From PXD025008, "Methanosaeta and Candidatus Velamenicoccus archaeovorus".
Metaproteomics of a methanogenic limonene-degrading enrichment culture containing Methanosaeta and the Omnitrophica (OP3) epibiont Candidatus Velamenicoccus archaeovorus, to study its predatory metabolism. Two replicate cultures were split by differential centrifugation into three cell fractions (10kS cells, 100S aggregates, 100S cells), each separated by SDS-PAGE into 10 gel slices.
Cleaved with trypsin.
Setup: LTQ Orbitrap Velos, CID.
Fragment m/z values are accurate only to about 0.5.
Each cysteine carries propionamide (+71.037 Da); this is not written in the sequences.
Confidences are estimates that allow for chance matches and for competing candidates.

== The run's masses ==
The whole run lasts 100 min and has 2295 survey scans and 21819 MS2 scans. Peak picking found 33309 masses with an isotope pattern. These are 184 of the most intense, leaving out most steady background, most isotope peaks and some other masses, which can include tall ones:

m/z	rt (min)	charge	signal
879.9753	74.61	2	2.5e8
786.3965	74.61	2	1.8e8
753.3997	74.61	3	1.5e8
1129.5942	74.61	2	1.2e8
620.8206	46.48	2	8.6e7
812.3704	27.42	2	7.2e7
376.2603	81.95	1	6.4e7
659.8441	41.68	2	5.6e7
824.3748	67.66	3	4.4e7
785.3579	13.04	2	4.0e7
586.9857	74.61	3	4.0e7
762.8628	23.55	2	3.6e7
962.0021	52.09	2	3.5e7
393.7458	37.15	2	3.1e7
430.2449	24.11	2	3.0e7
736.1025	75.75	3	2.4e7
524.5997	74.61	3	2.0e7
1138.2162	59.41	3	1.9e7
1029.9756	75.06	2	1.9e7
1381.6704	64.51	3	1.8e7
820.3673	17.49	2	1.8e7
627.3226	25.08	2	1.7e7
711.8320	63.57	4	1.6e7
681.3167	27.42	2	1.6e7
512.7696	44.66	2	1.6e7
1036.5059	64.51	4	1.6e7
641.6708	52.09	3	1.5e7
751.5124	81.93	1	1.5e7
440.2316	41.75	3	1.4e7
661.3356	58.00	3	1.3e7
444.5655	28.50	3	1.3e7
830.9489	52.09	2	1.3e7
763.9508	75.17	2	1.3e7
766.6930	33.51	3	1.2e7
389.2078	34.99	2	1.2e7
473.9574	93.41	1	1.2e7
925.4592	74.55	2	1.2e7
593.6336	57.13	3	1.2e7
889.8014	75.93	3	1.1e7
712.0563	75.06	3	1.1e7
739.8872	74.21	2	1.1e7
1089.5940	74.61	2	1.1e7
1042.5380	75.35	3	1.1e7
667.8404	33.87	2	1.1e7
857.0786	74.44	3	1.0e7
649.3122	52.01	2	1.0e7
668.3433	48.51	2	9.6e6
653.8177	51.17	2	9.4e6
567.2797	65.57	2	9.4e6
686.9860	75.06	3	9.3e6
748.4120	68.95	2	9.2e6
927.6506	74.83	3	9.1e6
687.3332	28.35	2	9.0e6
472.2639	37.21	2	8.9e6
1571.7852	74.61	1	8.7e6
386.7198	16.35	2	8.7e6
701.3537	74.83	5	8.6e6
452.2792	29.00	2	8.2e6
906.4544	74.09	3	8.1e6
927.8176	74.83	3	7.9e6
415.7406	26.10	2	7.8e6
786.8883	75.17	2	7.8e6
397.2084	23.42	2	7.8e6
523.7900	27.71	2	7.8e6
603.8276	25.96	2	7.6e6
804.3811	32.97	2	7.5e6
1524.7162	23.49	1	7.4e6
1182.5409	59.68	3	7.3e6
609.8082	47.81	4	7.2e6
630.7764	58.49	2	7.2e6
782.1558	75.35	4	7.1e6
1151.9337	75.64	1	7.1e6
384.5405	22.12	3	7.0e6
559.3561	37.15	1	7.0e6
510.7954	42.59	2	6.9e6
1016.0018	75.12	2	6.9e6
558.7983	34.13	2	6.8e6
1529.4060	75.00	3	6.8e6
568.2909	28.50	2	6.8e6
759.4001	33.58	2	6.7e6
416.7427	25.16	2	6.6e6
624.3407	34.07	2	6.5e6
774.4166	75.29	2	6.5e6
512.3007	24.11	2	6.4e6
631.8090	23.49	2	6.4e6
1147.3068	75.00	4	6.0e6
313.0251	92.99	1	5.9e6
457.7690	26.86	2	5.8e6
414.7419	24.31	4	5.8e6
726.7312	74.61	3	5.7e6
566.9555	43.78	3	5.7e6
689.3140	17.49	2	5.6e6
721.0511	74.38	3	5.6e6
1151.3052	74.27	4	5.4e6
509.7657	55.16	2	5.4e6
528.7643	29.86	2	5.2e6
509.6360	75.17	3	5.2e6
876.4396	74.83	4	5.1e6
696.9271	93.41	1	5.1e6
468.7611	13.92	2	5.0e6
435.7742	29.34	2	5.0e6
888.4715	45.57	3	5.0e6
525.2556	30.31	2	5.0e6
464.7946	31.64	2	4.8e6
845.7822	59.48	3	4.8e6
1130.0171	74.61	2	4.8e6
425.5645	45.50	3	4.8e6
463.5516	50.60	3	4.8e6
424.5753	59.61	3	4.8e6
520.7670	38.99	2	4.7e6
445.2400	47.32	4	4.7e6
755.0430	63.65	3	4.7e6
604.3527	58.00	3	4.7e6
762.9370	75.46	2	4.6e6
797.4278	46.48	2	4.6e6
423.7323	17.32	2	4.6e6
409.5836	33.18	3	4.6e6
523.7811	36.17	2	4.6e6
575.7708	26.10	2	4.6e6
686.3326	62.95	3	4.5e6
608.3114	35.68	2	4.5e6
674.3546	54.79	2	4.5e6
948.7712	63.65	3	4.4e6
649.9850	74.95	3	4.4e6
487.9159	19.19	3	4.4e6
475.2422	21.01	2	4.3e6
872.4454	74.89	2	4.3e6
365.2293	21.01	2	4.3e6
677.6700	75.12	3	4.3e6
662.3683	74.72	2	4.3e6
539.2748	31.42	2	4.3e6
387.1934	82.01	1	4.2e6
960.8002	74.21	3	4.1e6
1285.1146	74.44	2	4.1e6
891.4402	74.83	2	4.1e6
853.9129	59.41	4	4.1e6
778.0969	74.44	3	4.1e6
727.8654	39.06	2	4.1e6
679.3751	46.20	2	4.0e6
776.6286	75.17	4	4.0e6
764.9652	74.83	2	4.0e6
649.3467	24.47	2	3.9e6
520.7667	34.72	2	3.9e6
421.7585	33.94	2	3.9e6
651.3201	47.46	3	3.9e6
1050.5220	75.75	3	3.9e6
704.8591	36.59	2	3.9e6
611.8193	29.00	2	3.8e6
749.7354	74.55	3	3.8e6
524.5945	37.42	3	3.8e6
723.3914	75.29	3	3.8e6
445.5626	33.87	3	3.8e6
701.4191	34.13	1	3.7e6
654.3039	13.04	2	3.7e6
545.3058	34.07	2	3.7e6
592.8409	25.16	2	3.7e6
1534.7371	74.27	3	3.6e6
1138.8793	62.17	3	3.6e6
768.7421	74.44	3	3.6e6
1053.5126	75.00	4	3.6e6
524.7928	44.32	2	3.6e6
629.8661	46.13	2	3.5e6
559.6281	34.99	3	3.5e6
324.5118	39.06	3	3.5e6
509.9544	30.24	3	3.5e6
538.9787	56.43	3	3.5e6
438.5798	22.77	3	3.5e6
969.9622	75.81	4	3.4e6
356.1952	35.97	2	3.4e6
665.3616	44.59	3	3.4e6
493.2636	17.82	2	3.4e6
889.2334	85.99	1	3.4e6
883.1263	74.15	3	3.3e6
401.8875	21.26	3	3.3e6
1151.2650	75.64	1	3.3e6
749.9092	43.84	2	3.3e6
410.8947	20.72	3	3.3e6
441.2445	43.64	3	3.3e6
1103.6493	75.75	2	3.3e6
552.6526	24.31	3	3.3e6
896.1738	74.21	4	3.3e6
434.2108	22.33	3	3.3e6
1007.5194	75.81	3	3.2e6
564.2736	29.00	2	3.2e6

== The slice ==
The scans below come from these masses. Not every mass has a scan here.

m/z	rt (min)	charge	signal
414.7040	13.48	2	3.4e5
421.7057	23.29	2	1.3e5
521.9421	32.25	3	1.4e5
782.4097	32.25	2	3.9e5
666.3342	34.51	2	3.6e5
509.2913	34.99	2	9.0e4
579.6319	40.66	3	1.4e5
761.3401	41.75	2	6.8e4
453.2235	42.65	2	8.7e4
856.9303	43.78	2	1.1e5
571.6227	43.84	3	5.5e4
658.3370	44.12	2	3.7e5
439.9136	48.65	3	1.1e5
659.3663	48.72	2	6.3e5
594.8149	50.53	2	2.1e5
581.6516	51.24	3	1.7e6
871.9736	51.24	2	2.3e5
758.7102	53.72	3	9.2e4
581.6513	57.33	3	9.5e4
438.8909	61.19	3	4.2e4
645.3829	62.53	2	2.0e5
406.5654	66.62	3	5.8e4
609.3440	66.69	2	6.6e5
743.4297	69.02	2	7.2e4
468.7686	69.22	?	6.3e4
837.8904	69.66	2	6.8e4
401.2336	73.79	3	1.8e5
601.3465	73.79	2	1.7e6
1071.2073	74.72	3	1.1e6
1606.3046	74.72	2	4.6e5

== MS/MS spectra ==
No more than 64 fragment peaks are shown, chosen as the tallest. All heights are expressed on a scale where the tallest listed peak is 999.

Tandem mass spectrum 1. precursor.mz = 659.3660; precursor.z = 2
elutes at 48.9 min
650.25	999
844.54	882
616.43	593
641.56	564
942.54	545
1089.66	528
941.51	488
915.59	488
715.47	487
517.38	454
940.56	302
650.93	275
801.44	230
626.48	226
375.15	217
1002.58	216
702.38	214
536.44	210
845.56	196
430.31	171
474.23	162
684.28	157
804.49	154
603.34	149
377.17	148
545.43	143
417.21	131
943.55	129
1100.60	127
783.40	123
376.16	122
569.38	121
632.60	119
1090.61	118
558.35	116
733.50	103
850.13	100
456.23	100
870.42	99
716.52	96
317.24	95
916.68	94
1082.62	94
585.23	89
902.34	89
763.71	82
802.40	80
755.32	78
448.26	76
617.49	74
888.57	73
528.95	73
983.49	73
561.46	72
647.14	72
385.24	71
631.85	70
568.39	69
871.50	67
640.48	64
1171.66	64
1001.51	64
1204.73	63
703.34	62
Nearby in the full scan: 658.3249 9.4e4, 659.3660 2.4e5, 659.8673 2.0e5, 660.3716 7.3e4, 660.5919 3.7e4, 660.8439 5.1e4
Proposed sequence: LDSSAEVVSLVAK [very strong]
Identified fragments:
y3	317.24
y4	430.31
y5	517.38
y6	616.43
y7	715.47
y8	844.54
y9	915.59
y10	1002.58
y11	1089.66
y11 2+	545.43
y12	1204.73
b5	474.23
b6	603.34
b7	702.38
b8	801.44
b9	888.57
b10	1001.51
b11	1100.60
b12	1171.66
b4-H2O	385.24
b5-H2O	456.23
b6-H2O	585.23
b7-H2O	684.28
b8-H2O	783.40
b9-H2O	870.42
b10-H2O	983.49
b11-H2O	1082.62
a4	375.15
p-H2O 2+	650.25
y6 13C	617.49
b7 13C	703.34
y7 13C	716.52
b8 13C	802.40
y8 13C	845.56
b9-H2O 13C	871.50
y9 13C	916.68
y11 13C	1090.61

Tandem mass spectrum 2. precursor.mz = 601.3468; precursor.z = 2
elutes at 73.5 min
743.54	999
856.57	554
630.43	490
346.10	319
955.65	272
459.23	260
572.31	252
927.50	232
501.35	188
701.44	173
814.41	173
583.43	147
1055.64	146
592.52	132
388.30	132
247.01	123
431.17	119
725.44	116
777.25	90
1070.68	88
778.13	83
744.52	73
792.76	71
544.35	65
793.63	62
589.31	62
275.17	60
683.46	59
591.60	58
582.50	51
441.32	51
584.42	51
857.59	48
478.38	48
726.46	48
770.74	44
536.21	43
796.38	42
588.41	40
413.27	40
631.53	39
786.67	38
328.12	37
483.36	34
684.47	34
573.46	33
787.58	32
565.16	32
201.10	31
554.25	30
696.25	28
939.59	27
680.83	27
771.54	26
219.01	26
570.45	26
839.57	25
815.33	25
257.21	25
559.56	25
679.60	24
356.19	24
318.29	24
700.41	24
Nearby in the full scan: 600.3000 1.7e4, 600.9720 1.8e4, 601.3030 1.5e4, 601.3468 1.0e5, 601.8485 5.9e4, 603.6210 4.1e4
Proposed sequence: MDVILELLQK [very strong]
Identified fragments:
y2	275.17
y3	388.30
y4	501.35
y5	630.43
y6	743.54
y7	856.57
y8	955.65
y8 2+	478.38
y9	1070.68
b2	247.01
b3	346.10
b4	459.23
b5	572.31
b6	701.44
b7	814.41
b8	927.50
b9	1055.64
y2-H2O	257.21
y4-H2O	483.36
y6-H2O	725.44
y7-NH3	839.57
b3-H2O	328.12
b4-H2O	441.32
b5-H2O	554.25
b6-H2O	683.46
b7-H2O	796.38
a2	219.01
a3	318.29
a4	431.17
a5	544.35
p-H2O 2+	592.52
b5 13C	573.46
y5 13C	631.53
b6-H2O 13C	684.47
y6 13C	744.52
b7 13C	815.33
y7 13C	857.59

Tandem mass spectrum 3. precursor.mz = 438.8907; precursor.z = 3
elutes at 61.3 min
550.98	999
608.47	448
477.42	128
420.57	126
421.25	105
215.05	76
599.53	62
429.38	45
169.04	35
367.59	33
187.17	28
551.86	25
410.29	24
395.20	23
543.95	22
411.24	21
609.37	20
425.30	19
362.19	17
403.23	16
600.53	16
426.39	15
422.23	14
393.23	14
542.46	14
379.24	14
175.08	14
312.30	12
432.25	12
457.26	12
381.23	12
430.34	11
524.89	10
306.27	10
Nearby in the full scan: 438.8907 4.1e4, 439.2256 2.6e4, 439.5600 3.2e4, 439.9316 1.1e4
Proposed sequence: VDFINDWIHR [very strong]
Identified fragments:
y6 2+	420.57
y7 2+	477.42
y8 2+	550.98
y9 2+	608.47
b2	215.05
a2	187.17

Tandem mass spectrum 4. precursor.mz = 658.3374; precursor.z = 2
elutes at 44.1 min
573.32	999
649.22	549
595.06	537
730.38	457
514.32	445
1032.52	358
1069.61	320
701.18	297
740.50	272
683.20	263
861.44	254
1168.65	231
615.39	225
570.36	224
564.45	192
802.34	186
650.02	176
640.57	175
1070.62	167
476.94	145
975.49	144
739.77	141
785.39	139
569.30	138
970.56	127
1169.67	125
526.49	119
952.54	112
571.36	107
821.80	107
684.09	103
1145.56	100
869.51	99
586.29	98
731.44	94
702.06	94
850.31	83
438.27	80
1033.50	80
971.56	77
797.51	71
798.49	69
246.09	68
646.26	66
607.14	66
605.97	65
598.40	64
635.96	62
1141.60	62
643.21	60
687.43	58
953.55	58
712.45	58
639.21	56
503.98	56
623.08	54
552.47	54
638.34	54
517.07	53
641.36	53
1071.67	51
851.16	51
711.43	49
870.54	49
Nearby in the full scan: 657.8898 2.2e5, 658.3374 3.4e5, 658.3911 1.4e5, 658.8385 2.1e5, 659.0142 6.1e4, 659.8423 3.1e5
Proposed sequence: AVLGNMDTPELR [very strong]
Identified fragments:
y4	514.32
y5	615.39
y6	730.38
y7	861.44
y8	975.49
y9	1032.52
y10	1145.56
y10 2+	573.32
y11 2+	623.08
b6	586.29
b8	802.34
b11	1141.60
y5-NH3	598.40
y6-H2O	712.45
y10-H2O 2+	564.45
b5-NH3	438.27
b6-NH3	569.30
b8-NH3	785.39
p-H2O 2+	649.22
y6 13C	731.44
y9 13C	1033.50

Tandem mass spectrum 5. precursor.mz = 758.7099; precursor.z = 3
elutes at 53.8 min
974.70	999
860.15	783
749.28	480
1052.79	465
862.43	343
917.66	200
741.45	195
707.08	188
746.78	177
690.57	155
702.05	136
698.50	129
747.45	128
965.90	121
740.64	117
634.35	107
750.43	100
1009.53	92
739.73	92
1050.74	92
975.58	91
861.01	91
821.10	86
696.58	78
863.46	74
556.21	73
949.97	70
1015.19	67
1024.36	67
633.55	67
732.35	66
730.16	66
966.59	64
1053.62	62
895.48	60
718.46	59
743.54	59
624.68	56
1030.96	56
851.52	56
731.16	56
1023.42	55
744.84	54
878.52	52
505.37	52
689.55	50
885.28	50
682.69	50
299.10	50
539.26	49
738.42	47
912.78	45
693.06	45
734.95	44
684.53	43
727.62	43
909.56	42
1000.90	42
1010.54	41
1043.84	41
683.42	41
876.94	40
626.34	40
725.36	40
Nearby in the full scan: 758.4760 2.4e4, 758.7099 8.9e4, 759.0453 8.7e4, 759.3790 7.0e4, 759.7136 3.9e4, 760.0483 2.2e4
Proposed sequence: GLGVNDPELKQNFLDEQMAR [very strong]
Identified fragments:
y5	634.35
y6	749.28
y7	862.43
y8	1009.53
y10 2+	626.34
y11 2+	690.57
y12 2+	746.78
y14 2+	860.15
y15 2+	917.66
y16 2+	974.70
y18 2+	1052.79
y18 3+	702.05
y19 3+	739.73
b6	556.21
b9	895.48
b12 2+	633.55
b13 2+	707.08
b15 2+	821.10
b19 2+	1050.74
y6-NH3	732.35
b6-NH3	539.26
y6 13C	750.43
y7 13C	863.46
y8 13C	1010.54

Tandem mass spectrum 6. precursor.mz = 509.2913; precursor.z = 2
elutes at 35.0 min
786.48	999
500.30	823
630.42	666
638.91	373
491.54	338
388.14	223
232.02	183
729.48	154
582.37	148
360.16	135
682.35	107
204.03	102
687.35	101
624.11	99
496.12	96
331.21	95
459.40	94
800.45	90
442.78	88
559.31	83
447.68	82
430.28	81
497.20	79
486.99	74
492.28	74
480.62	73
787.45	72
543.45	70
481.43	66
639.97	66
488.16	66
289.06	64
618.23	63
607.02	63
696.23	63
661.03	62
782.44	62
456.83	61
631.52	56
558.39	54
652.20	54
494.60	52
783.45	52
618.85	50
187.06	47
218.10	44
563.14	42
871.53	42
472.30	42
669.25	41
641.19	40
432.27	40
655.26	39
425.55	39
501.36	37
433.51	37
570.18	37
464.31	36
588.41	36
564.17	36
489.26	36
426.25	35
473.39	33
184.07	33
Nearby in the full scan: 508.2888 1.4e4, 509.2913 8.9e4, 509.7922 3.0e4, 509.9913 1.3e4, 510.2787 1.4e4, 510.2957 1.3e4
Proposed sequence: GCGVSLVIAK [very strong]
Identified fragments:
y2	218.10
y3	331.21
y4	430.28
y5	543.45
y6	630.42
y7	729.48
y8	786.48
b2	232.02
b3	289.06
b4	388.14
b6	588.41
b7	687.35
b8	800.45
b9	871.53
b6-H2O	570.18
b7-H2O	669.25
b8-H2O	782.44
a2	204.03
a4	360.16
p-H2O 2+	500.30
y6 13C	631.52
y8 13C	787.45

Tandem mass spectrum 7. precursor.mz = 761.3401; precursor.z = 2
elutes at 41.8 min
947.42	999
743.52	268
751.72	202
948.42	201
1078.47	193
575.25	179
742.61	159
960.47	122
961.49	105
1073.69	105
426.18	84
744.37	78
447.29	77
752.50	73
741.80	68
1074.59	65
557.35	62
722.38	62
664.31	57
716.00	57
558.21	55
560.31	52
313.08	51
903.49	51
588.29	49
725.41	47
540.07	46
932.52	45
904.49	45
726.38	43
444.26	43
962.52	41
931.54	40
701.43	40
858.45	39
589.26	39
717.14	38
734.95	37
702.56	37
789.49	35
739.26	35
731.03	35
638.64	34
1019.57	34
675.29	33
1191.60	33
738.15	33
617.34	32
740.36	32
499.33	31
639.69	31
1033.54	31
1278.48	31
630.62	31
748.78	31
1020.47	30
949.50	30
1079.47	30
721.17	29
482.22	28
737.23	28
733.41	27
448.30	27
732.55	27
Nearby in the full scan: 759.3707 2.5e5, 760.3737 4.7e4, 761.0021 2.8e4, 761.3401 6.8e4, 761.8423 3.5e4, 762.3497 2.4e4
Proposed sequence: NESLMPADPAM(+15.99)MAK [weak]; else NESLMPADPAMM(+15.99)AK [weak]
Too few site-determining ions to place the modification firmly.
Identified fragments (top candidate):
y6	664.31
y9	947.42
y10	1078.47
y11	1191.60
b4	444.26
b5	575.25
b7	743.52
b8	858.45
b3-H2O	313.08
b4-H2O	426.18
b5-H2O	557.35
b7-H2O	725.41
b7 13C	744.37
y9 13C	948.42
y10 13C	1079.47

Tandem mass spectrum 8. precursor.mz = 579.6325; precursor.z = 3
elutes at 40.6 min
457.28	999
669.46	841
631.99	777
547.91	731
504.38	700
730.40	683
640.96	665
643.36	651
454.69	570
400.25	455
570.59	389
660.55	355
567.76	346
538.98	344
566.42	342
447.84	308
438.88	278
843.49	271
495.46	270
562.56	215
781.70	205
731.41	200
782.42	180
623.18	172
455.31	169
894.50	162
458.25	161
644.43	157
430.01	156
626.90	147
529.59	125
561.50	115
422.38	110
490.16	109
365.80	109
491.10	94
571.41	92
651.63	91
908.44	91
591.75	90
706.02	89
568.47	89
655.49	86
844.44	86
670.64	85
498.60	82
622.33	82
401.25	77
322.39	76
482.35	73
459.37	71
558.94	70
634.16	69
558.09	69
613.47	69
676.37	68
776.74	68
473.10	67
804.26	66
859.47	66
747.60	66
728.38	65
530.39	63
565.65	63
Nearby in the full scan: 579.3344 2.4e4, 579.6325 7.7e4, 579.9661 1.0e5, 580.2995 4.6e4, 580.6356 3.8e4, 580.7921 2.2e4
Proposed sequence: unassigned

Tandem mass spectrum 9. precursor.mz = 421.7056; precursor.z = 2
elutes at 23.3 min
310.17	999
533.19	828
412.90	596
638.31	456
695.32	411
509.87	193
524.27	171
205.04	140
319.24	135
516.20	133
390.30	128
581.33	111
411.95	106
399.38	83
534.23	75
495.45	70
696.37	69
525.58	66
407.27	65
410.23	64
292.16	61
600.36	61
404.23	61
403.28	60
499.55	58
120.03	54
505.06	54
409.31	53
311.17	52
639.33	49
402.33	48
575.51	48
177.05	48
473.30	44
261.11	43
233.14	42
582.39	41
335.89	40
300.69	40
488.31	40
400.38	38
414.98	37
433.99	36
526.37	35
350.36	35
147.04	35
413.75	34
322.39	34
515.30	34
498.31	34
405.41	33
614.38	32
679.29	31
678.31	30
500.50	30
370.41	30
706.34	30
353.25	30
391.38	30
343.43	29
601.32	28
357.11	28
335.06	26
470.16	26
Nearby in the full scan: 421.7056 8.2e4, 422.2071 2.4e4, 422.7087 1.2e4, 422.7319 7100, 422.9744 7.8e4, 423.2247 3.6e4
Proposed sequence: FGNVDYK [strong]
Identified fragments:
y1	147.04
y2	310.17
y4	524.27
y5	638.31
y6	695.32
b2	205.04
b3	319.24
b5	533.19
y2-H2O	292.16
b5-H2O	515.30
b5-NH3	516.20
b6-NH3	679.29
a2	177.05
a4	390.30
p-H2O 2+	412.90
b5 13C	534.23
y5 13C	639.33

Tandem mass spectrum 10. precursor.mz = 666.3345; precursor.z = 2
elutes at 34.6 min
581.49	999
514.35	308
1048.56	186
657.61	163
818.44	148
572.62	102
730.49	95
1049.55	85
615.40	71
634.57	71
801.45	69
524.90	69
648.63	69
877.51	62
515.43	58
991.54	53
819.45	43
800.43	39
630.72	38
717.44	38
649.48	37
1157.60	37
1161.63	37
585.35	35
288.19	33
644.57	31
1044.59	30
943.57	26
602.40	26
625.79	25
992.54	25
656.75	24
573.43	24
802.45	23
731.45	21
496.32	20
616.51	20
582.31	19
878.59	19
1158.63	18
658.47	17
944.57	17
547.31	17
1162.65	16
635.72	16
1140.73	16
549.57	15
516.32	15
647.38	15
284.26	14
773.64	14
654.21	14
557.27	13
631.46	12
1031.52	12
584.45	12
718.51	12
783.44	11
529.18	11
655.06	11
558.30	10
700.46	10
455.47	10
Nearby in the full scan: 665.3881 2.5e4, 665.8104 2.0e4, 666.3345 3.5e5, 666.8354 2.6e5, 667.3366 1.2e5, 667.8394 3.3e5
Against scan 4, this peptide measures about 15.99 Da heavier. Recurring here: scan 4's y4, y5 and y6. Shifted by that mass: scan 4's b6 to 602.40, b8 to 818.44, b11 to 1157.60, y7 to 877.51, y8 to 991.54.
Proposed sequence: AVLGNM(+15.99)DTPELR [very strong]
Identified fragments:
y2	288.19
y4	514.35
y5	615.40
y6	730.49
y7	877.51
y8	991.54
y9	1048.56
y9 2+	524.90
y10	1161.63
y10 2+	581.49
b6	602.40
b7	717.44
b8	818.44
b10	1044.59
b11	1157.60
y10-H2O 2+	572.62
b6-NH3	585.35
b8-H2O	800.43
b8-NH3	801.45
p-H2O 2+	657.61
y4 13C	515.43
y5 13C	616.51
b7 13C	718.51
y6 13C	731.45
b8-NH3 13C	802.45
b8 13C	819.45
y7 13C	878.59
y8 13C	992.54
y9 13C	1049.55
b11 13C	1158.63
y10 13C	1162.65

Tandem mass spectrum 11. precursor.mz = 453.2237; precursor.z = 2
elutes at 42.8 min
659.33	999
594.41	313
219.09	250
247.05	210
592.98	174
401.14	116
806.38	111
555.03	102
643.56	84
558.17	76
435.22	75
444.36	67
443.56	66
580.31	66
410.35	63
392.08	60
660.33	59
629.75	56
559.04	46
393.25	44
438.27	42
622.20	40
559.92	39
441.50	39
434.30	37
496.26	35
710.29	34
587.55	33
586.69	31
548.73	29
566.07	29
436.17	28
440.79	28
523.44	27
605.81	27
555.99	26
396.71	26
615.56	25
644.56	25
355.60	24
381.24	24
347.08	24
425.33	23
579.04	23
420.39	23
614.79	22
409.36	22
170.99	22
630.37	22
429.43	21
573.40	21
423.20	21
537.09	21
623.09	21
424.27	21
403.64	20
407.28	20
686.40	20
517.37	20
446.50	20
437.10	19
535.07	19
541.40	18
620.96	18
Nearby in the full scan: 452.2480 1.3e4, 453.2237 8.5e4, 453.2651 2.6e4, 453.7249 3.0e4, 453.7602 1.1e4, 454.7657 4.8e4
Proposed sequence: VFYDFSK [strong]
Identified fragments:
y3	381.24
y4	496.26
y5	659.33
y6	806.38
b2	247.05
b3	410.35
a2	219.09
y5 13C	660.33

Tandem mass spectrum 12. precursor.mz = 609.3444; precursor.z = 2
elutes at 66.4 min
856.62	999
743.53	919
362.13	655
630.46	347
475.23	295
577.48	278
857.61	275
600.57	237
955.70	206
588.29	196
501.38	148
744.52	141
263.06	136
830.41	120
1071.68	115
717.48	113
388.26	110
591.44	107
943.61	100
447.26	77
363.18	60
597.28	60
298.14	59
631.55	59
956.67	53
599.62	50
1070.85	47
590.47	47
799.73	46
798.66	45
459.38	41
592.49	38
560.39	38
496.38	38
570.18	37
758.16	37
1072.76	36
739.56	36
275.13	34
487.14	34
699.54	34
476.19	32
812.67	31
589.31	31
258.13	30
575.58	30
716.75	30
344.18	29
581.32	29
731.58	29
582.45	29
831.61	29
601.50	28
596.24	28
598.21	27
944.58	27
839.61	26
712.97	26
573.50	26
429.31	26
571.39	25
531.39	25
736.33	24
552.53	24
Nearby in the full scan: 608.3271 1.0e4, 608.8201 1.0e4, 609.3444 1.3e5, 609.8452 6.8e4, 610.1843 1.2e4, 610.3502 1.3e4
Compared with scan 2, the neutral mass is about 16.00 Da heavier. Recurring here: that scan's y2, y3, y4, y5, y6, y7 and y8. Moved by the same mass: scan 2's b2 to 263.06, b3 to 362.13, b4 to 475.23, b5 to 588.29, b6 to 717.48.
Proposed sequence: M(+15.99)DVILELLQK [very strong]
Identified fragments:
y2	275.13
y3	388.26
y4	501.38
y5	630.46
y6	743.53
y7	856.62
y8	955.70
b2	263.06
b3	362.13
b4	475.23
b5	588.29
b6	717.48
b7	830.41
b8	943.61
b9	1071.68
y7-NH3	839.61
b3-H2O	344.18
a4	447.26
a5	560.39
p-H2O 2+	600.57
b3 13C	363.18
b4 13C	476.19
b5 13C	589.31
y5 13C	631.55
y6 13C	744.52
b7 13C	831.61
y7 13C	857.61
b8 13C	944.58
y8 13C	956.67
b9 13C	1072.76

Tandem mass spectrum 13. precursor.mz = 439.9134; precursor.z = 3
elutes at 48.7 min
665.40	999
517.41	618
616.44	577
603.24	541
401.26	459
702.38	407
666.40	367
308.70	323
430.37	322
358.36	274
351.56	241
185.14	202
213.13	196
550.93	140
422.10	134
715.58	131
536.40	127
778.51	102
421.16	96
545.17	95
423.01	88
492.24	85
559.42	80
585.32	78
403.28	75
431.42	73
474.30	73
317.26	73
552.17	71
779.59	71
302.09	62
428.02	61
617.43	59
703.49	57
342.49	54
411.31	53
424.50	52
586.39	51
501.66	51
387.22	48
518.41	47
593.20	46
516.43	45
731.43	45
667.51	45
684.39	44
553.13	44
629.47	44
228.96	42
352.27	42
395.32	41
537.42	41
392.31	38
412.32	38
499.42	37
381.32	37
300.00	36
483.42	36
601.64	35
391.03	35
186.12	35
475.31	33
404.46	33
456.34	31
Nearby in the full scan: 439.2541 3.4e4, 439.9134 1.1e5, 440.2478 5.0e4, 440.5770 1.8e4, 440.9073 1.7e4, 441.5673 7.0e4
The same neutral mass as scan 1, at another charge and at about the same time. The peaks in common include scan 1's b5, b7, y3, y4, y5, y6, y7 and y11 2+.
Proposed sequence: LDSSAEVVSLVAK [very strong]
Identified fragments:
y3	317.26
y4	430.37
y5	517.41
y6	616.44
y6 2+	308.70
y7	715.58
y7 2+	358.36
y11 2+	545.17
b4	403.28
b5	474.30
b7	702.38
b7 2+	351.56
b8 2+	401.26
b11 2+	550.93
y5-H2O	499.42
y11-H2O 2+	536.40
b6-H2O	585.32
b7-H2O	684.39
b10-H2O 2+	492.24
b6 or y12 2+	603.24
y4 13C	431.42
y5 13C	518.41
y6 13C	617.43
b7 13C	703.49

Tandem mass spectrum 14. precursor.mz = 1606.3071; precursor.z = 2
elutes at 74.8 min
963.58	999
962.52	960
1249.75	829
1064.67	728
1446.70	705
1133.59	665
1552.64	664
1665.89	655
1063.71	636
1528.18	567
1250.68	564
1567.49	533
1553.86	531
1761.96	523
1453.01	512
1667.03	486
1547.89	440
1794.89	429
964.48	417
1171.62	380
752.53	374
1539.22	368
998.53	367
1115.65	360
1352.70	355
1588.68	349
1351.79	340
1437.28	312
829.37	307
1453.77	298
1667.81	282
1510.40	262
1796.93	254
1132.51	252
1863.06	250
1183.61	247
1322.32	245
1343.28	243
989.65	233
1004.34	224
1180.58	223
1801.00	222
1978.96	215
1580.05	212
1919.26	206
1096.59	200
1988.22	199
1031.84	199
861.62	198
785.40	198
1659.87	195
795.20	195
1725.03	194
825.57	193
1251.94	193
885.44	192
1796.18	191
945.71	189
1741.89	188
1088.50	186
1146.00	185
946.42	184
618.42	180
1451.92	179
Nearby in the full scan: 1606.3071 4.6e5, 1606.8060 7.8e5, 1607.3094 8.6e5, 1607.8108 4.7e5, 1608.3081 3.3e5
Proposed sequence: GTYPDTTEVSVGPIELTTTWTPYTVNLAGK [strong]
Identified fragments:
y9	962.52
y10	1063.71
y11	1249.75
y13	1451.92
y14	1552.64
y15	1665.89
y16	1794.89
y19 2+	1031.84
b16	1659.87
b9-H2O	946.42
b11-H2O	1132.51
y11 13C	1250.68
y15 13C	1667.03

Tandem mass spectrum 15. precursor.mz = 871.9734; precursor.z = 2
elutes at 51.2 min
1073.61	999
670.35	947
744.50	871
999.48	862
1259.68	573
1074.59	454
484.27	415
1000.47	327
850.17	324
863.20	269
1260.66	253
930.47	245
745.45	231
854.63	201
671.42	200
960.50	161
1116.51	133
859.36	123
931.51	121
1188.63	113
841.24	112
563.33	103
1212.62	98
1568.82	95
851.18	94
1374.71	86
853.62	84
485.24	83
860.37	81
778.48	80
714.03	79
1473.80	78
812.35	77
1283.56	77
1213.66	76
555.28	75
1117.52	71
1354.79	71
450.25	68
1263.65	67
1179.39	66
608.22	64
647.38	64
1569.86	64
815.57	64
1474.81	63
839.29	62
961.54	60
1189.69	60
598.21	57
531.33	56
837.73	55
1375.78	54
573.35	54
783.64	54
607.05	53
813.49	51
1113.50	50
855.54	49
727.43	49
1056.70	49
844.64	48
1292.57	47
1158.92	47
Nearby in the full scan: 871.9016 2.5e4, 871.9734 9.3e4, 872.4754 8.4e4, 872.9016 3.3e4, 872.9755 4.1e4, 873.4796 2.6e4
Proposed sequence: LRVDADLTDNVAATIR [very strong]
Identified fragments:
y5	531.33
y7	744.50
y8	859.36
y9	960.50
y10	1073.61
y11	1188.63
y12	1259.68
y13	1374.71
y14	1473.80
y15 2+	815.57
b4	484.27
b5	555.28
b6	670.35
b9	999.48
b10	1113.50
b11	1212.62
b12	1283.56
b13	1354.79
b15	1568.82
y7-NH3	727.43
p-H2O 2+	863.20
b4 13C	485.24
b6 13C	671.42
y7 13C	745.45
y8 13C	860.37
y9 13C	961.54
b9 13C	1000.47
y10 13C	1074.59
y11 13C	1189.69
b11 13C	1213.66
y12 13C	1260.66
y13 13C	1375.78
y14 13C	1474.81
b15 13C	1569.86

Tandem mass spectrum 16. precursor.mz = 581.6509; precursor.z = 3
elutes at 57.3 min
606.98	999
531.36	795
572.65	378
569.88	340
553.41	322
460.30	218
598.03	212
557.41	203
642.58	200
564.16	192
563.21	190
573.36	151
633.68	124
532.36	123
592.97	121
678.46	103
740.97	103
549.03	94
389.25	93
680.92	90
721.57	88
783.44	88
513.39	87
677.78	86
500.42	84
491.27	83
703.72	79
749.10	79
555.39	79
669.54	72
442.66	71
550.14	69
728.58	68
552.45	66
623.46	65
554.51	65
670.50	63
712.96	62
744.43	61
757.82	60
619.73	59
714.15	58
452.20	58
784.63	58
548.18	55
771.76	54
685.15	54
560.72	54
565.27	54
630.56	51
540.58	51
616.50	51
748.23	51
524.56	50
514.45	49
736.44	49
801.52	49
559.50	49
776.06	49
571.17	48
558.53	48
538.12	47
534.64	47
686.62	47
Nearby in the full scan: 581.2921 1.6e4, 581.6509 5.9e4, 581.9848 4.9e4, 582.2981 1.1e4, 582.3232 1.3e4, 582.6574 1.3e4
Same neutral mass as scan 15, at another charge, but 6 min later. The peaks in common include scan 15's b5, y5 and y7.
Proposed sequence: LRVDADLTDNVAATIR [very strong]
Identified fragments:
y3	389.25
y4	460.30
y5	531.36
y7	744.43
b5	555.39
b7	783.44
b9 2+	500.42
b10 2+	557.41
b11 2+	606.98
b12 2+	642.58
b13 2+	677.78
y5-H2O	513.39
b9-H2O 2+	491.27
b11-H2O 2+	598.03
y5 13C	532.36
b7 13C	784.63

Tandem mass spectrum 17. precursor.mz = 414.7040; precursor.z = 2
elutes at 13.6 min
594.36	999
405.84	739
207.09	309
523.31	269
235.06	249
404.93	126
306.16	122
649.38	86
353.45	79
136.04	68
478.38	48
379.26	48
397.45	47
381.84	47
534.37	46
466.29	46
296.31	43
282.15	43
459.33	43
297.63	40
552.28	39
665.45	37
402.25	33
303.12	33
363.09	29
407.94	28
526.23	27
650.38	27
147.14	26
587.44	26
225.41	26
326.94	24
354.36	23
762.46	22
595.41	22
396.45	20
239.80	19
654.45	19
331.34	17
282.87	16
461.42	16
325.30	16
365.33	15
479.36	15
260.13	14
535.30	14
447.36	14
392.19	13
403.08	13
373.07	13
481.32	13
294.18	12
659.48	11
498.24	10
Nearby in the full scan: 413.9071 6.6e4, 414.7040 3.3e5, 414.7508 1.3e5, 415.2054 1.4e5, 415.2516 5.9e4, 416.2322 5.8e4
Proposed sequence: AYAGYQR [very strong]
Identified fragments:
y2	303.12
y3	466.29
y4	523.31
y5	594.36
y5 2+	297.63
y6 2+	379.26
b2	235.06
b3	306.16
b4	363.09
b5	526.23
a2	207.09
p-H2O 2+	405.84
Imm-Y	136.04
y5 13C	595.41

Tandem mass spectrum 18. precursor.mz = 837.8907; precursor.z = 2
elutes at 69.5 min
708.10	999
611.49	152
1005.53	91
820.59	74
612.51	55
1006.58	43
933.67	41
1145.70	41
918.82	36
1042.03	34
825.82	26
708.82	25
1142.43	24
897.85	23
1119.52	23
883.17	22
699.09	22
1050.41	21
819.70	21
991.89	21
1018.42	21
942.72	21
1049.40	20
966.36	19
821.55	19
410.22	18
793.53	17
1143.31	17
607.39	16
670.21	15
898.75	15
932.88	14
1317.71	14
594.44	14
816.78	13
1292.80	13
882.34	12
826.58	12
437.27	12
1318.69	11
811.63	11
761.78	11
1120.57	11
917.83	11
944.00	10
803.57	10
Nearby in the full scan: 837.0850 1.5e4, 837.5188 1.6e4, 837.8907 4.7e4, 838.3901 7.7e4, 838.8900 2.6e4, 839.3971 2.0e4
Proposed sequence: EMPPTNPDWWFVR [very strong]
Identified fragments:
y7	1005.53
y8	1119.52
y11 2+	708.10
b9-H2O	1050.41
y7 13C	1006.58
y8 13C	1120.57

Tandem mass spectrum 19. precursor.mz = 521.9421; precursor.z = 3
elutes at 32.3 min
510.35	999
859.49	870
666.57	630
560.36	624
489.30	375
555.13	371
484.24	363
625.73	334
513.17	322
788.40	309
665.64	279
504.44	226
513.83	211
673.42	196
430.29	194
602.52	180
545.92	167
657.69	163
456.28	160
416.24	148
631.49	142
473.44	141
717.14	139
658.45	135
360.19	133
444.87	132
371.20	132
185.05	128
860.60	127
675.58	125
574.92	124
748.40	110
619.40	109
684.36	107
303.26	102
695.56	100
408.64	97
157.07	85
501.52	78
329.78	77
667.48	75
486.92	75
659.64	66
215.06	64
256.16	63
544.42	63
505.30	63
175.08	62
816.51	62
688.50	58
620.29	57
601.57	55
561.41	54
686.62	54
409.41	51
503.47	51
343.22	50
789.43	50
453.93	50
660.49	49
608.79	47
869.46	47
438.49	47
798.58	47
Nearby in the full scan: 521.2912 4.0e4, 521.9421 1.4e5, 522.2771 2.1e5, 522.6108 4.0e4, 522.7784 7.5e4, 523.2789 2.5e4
Proposed sequence: ITQIYEGTNQIQR [very strong]
Identified fragments:
y1	175.08
y2	303.26
y3	416.24
y4	544.42
y5 2+	329.78
y7	816.51
y7 2+	408.64
y8 2+	473.44
y9 2+	555.13
y11 2+	675.58
b2	215.06
b3	343.22
b4	456.28
b5	619.40
b6	748.40
b8 2+	453.93
b10 2+	574.92
b11 2+	631.49
b12 2+	695.56
y1-H2O	157.07
y6-H2O 2+	371.20
y9-H2O 2+	545.92
b8-H2O 2+	444.87
b5 13C	620.29

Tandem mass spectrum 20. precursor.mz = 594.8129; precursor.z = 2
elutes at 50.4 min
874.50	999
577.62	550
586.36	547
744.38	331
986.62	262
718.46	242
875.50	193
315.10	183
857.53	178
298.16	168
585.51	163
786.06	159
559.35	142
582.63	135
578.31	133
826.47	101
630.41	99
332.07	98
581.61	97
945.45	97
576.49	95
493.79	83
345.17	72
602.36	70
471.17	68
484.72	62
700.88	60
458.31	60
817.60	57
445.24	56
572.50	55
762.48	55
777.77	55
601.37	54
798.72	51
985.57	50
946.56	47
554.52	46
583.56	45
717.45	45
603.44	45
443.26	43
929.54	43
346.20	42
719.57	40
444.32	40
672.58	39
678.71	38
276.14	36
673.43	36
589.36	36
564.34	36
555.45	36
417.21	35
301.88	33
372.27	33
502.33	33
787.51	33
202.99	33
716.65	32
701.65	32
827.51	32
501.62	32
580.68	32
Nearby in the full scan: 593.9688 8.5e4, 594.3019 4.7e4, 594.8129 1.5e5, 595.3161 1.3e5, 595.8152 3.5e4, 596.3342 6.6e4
Proposed sequence: WQGVEMIAVR [very strong]
Identified fragments:
y3	345.17
y4	458.31
y5	589.36
y6	718.46
y8	874.50
b2	315.10
b3	372.27
b4	471.17
y9-NH3	985.57
b2-NH3	298.16
a4	443.26
y6 13C	719.57
y8 13C	875.50

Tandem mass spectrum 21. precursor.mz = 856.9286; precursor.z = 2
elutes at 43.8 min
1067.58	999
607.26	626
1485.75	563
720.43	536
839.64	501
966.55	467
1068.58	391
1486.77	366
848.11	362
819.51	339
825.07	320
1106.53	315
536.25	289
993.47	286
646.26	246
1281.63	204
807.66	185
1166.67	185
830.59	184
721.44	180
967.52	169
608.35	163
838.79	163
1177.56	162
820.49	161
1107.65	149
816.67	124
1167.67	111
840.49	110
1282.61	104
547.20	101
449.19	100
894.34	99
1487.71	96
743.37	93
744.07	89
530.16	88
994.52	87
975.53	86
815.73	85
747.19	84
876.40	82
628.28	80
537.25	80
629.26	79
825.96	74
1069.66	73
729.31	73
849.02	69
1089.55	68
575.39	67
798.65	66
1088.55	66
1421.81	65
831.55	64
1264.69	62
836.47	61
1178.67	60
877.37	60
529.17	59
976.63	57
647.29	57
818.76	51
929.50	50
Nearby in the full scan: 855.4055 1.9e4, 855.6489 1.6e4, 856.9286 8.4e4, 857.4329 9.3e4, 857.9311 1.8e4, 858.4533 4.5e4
Proposed sequence: VQGM(+15.99)DVTFVIASSSQK [very strong]
Identified fragments:
y4	449.19
y5	536.25
y6	607.26
y7	720.43
y8	819.51
y9	966.55
y10	1067.58
y11	1166.67
y12	1281.63
y14	1485.75
y14 2+	743.37
y15 2+	807.66
b5	547.20
b6	646.26
b7	747.19
b8	894.34
b9	993.47
b10	1106.53
b11	1177.56
b5-H2O	529.17
b5-NH3	530.16
b6-H2O	628.28
b7-H2O	729.31
b8-H2O	876.40
b9-H2O	975.53
b10-H2O	1088.55
b10-NH3	1089.55
b14-NH3	1421.81
p-H2O 2+	848.11
y5 13C	537.25
y6 13C	608.35
b6 13C	647.29
y7 13C	721.44
y8 13C	820.49
y9 13C	967.52
b9-H2O 13C	976.63
b9 13C	994.52
y10 13C	1068.58
b10 13C	1107.65
y11 13C	1167.67
b11 13C	1178.67
y12 13C	1282.61
y14 13C	1486.77

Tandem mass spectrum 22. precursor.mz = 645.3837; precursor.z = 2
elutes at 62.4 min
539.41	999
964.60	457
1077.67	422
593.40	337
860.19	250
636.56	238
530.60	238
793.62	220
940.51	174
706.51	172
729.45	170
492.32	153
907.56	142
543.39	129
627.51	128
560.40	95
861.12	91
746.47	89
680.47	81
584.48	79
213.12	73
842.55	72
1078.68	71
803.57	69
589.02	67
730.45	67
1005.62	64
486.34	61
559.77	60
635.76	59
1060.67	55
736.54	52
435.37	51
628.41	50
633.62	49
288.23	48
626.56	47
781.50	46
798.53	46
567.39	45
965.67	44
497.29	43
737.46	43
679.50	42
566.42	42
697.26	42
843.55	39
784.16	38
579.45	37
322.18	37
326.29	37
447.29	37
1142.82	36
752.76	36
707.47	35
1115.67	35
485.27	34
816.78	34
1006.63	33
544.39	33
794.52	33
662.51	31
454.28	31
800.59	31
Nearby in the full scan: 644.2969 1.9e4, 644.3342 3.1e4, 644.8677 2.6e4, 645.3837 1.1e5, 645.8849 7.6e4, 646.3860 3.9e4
Proposed sequence: LVIGNSITGFLR [very strong]
Identified fragments:
y2	288.23
y3	435.37
y4	492.32
y5	593.40
y6	706.51
y7	793.62
y8	907.56
y8 2+	454.28
y9	964.60
y10	1077.67
y10 2+	539.41
y11 2+	589.02
b2	213.12
b3	326.29
b5	497.29
b6	584.48
b8	798.53
b11	1115.67
y10-NH3	1060.67
y10-H2O 2+	530.60
b6-H2O	566.42
b6-NH3	567.39
b7-H2O	679.50
b7-NH3	680.47
b8-NH3	781.50
p-H2O 2+	636.56
y6 13C	707.47
y7 13C	794.52
y9 13C	965.67
y10 13C	1078.68

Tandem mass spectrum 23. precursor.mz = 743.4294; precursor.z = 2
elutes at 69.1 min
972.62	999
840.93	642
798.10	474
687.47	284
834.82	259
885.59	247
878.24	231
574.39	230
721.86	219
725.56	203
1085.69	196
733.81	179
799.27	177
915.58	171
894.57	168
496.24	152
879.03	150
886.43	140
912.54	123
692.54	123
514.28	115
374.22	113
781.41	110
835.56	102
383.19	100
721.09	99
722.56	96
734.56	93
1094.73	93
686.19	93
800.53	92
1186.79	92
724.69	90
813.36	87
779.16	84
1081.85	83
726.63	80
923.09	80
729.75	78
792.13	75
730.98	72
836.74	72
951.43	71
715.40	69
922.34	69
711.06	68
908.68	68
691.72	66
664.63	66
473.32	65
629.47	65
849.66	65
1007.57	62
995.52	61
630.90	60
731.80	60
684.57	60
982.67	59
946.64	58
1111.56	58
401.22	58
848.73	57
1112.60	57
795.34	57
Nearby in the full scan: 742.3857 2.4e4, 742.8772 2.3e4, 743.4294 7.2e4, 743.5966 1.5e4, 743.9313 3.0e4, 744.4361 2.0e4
Proposed sequence: LDATIGDIITVNIK [very strong]
Identified fragments:
y3	374.22
y4	473.32
y5	574.39
y6	687.47
y7	800.53
y8	915.58
y9	972.62
y10	1085.69
y11	1186.79
y12 2+	629.47
b4	401.22
b5	514.28
b9	912.54
b11	1112.60
b4-H2O	383.19
b5-H2O	496.24
b8-H2O	781.41
b9-H2O	894.57
b10-H2O	995.52
b11-H2O	1094.73
p-H2O 2+	734.56

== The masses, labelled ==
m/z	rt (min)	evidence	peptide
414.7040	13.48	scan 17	AYAGYQR
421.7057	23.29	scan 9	FGNVDYK
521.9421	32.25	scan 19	ITQIYEGTNQIQR
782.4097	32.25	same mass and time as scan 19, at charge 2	ITQIYEGTNQIQR
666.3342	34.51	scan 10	AVLGNM(+15.99)DTPELR
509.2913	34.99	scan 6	GCGVSLVIAK
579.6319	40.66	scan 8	unknown
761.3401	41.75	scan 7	NESLMPADPAM(+15.99)MAK (site uncertain)
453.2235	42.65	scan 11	VFYDFSK
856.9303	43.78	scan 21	VQGM(+15.99)DVTFVIASSSQK
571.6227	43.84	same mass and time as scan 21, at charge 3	VQGM(+15.99)DVTFVIASSSQK
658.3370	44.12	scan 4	AVLGNMDTPELR
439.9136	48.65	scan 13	LDSSAEVVSLVAK
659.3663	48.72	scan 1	LDSSAEVVSLVAK
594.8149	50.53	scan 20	WQGVEMIAVR
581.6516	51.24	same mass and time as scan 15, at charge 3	LRVDADLTDNVAATIR
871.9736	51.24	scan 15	LRVDADLTDNVAATIR
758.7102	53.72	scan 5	GLGVNDPELKQNFLDEQMAR
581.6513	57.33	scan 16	LRVDADLTDNVAATIR
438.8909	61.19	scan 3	VDFINDWIHR
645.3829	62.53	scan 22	LVIGNSITGFLR
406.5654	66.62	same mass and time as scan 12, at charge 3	M(+15.99)DVILELLQK
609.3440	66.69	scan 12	M(+15.99)DVILELLQK
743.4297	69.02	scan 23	LDATIGDIITVNIK
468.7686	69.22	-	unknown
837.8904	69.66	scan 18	EMPPTNPDWWFVR
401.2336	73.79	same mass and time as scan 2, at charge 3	MDVILELLQK
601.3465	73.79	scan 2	MDVILELLQK
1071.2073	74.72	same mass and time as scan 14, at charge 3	GTYPDTTEVSVGPIELTTTWTPYTVNLAGK
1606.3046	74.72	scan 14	GTYPDTTEVSVGPIELTTTWTPYTVNLAGK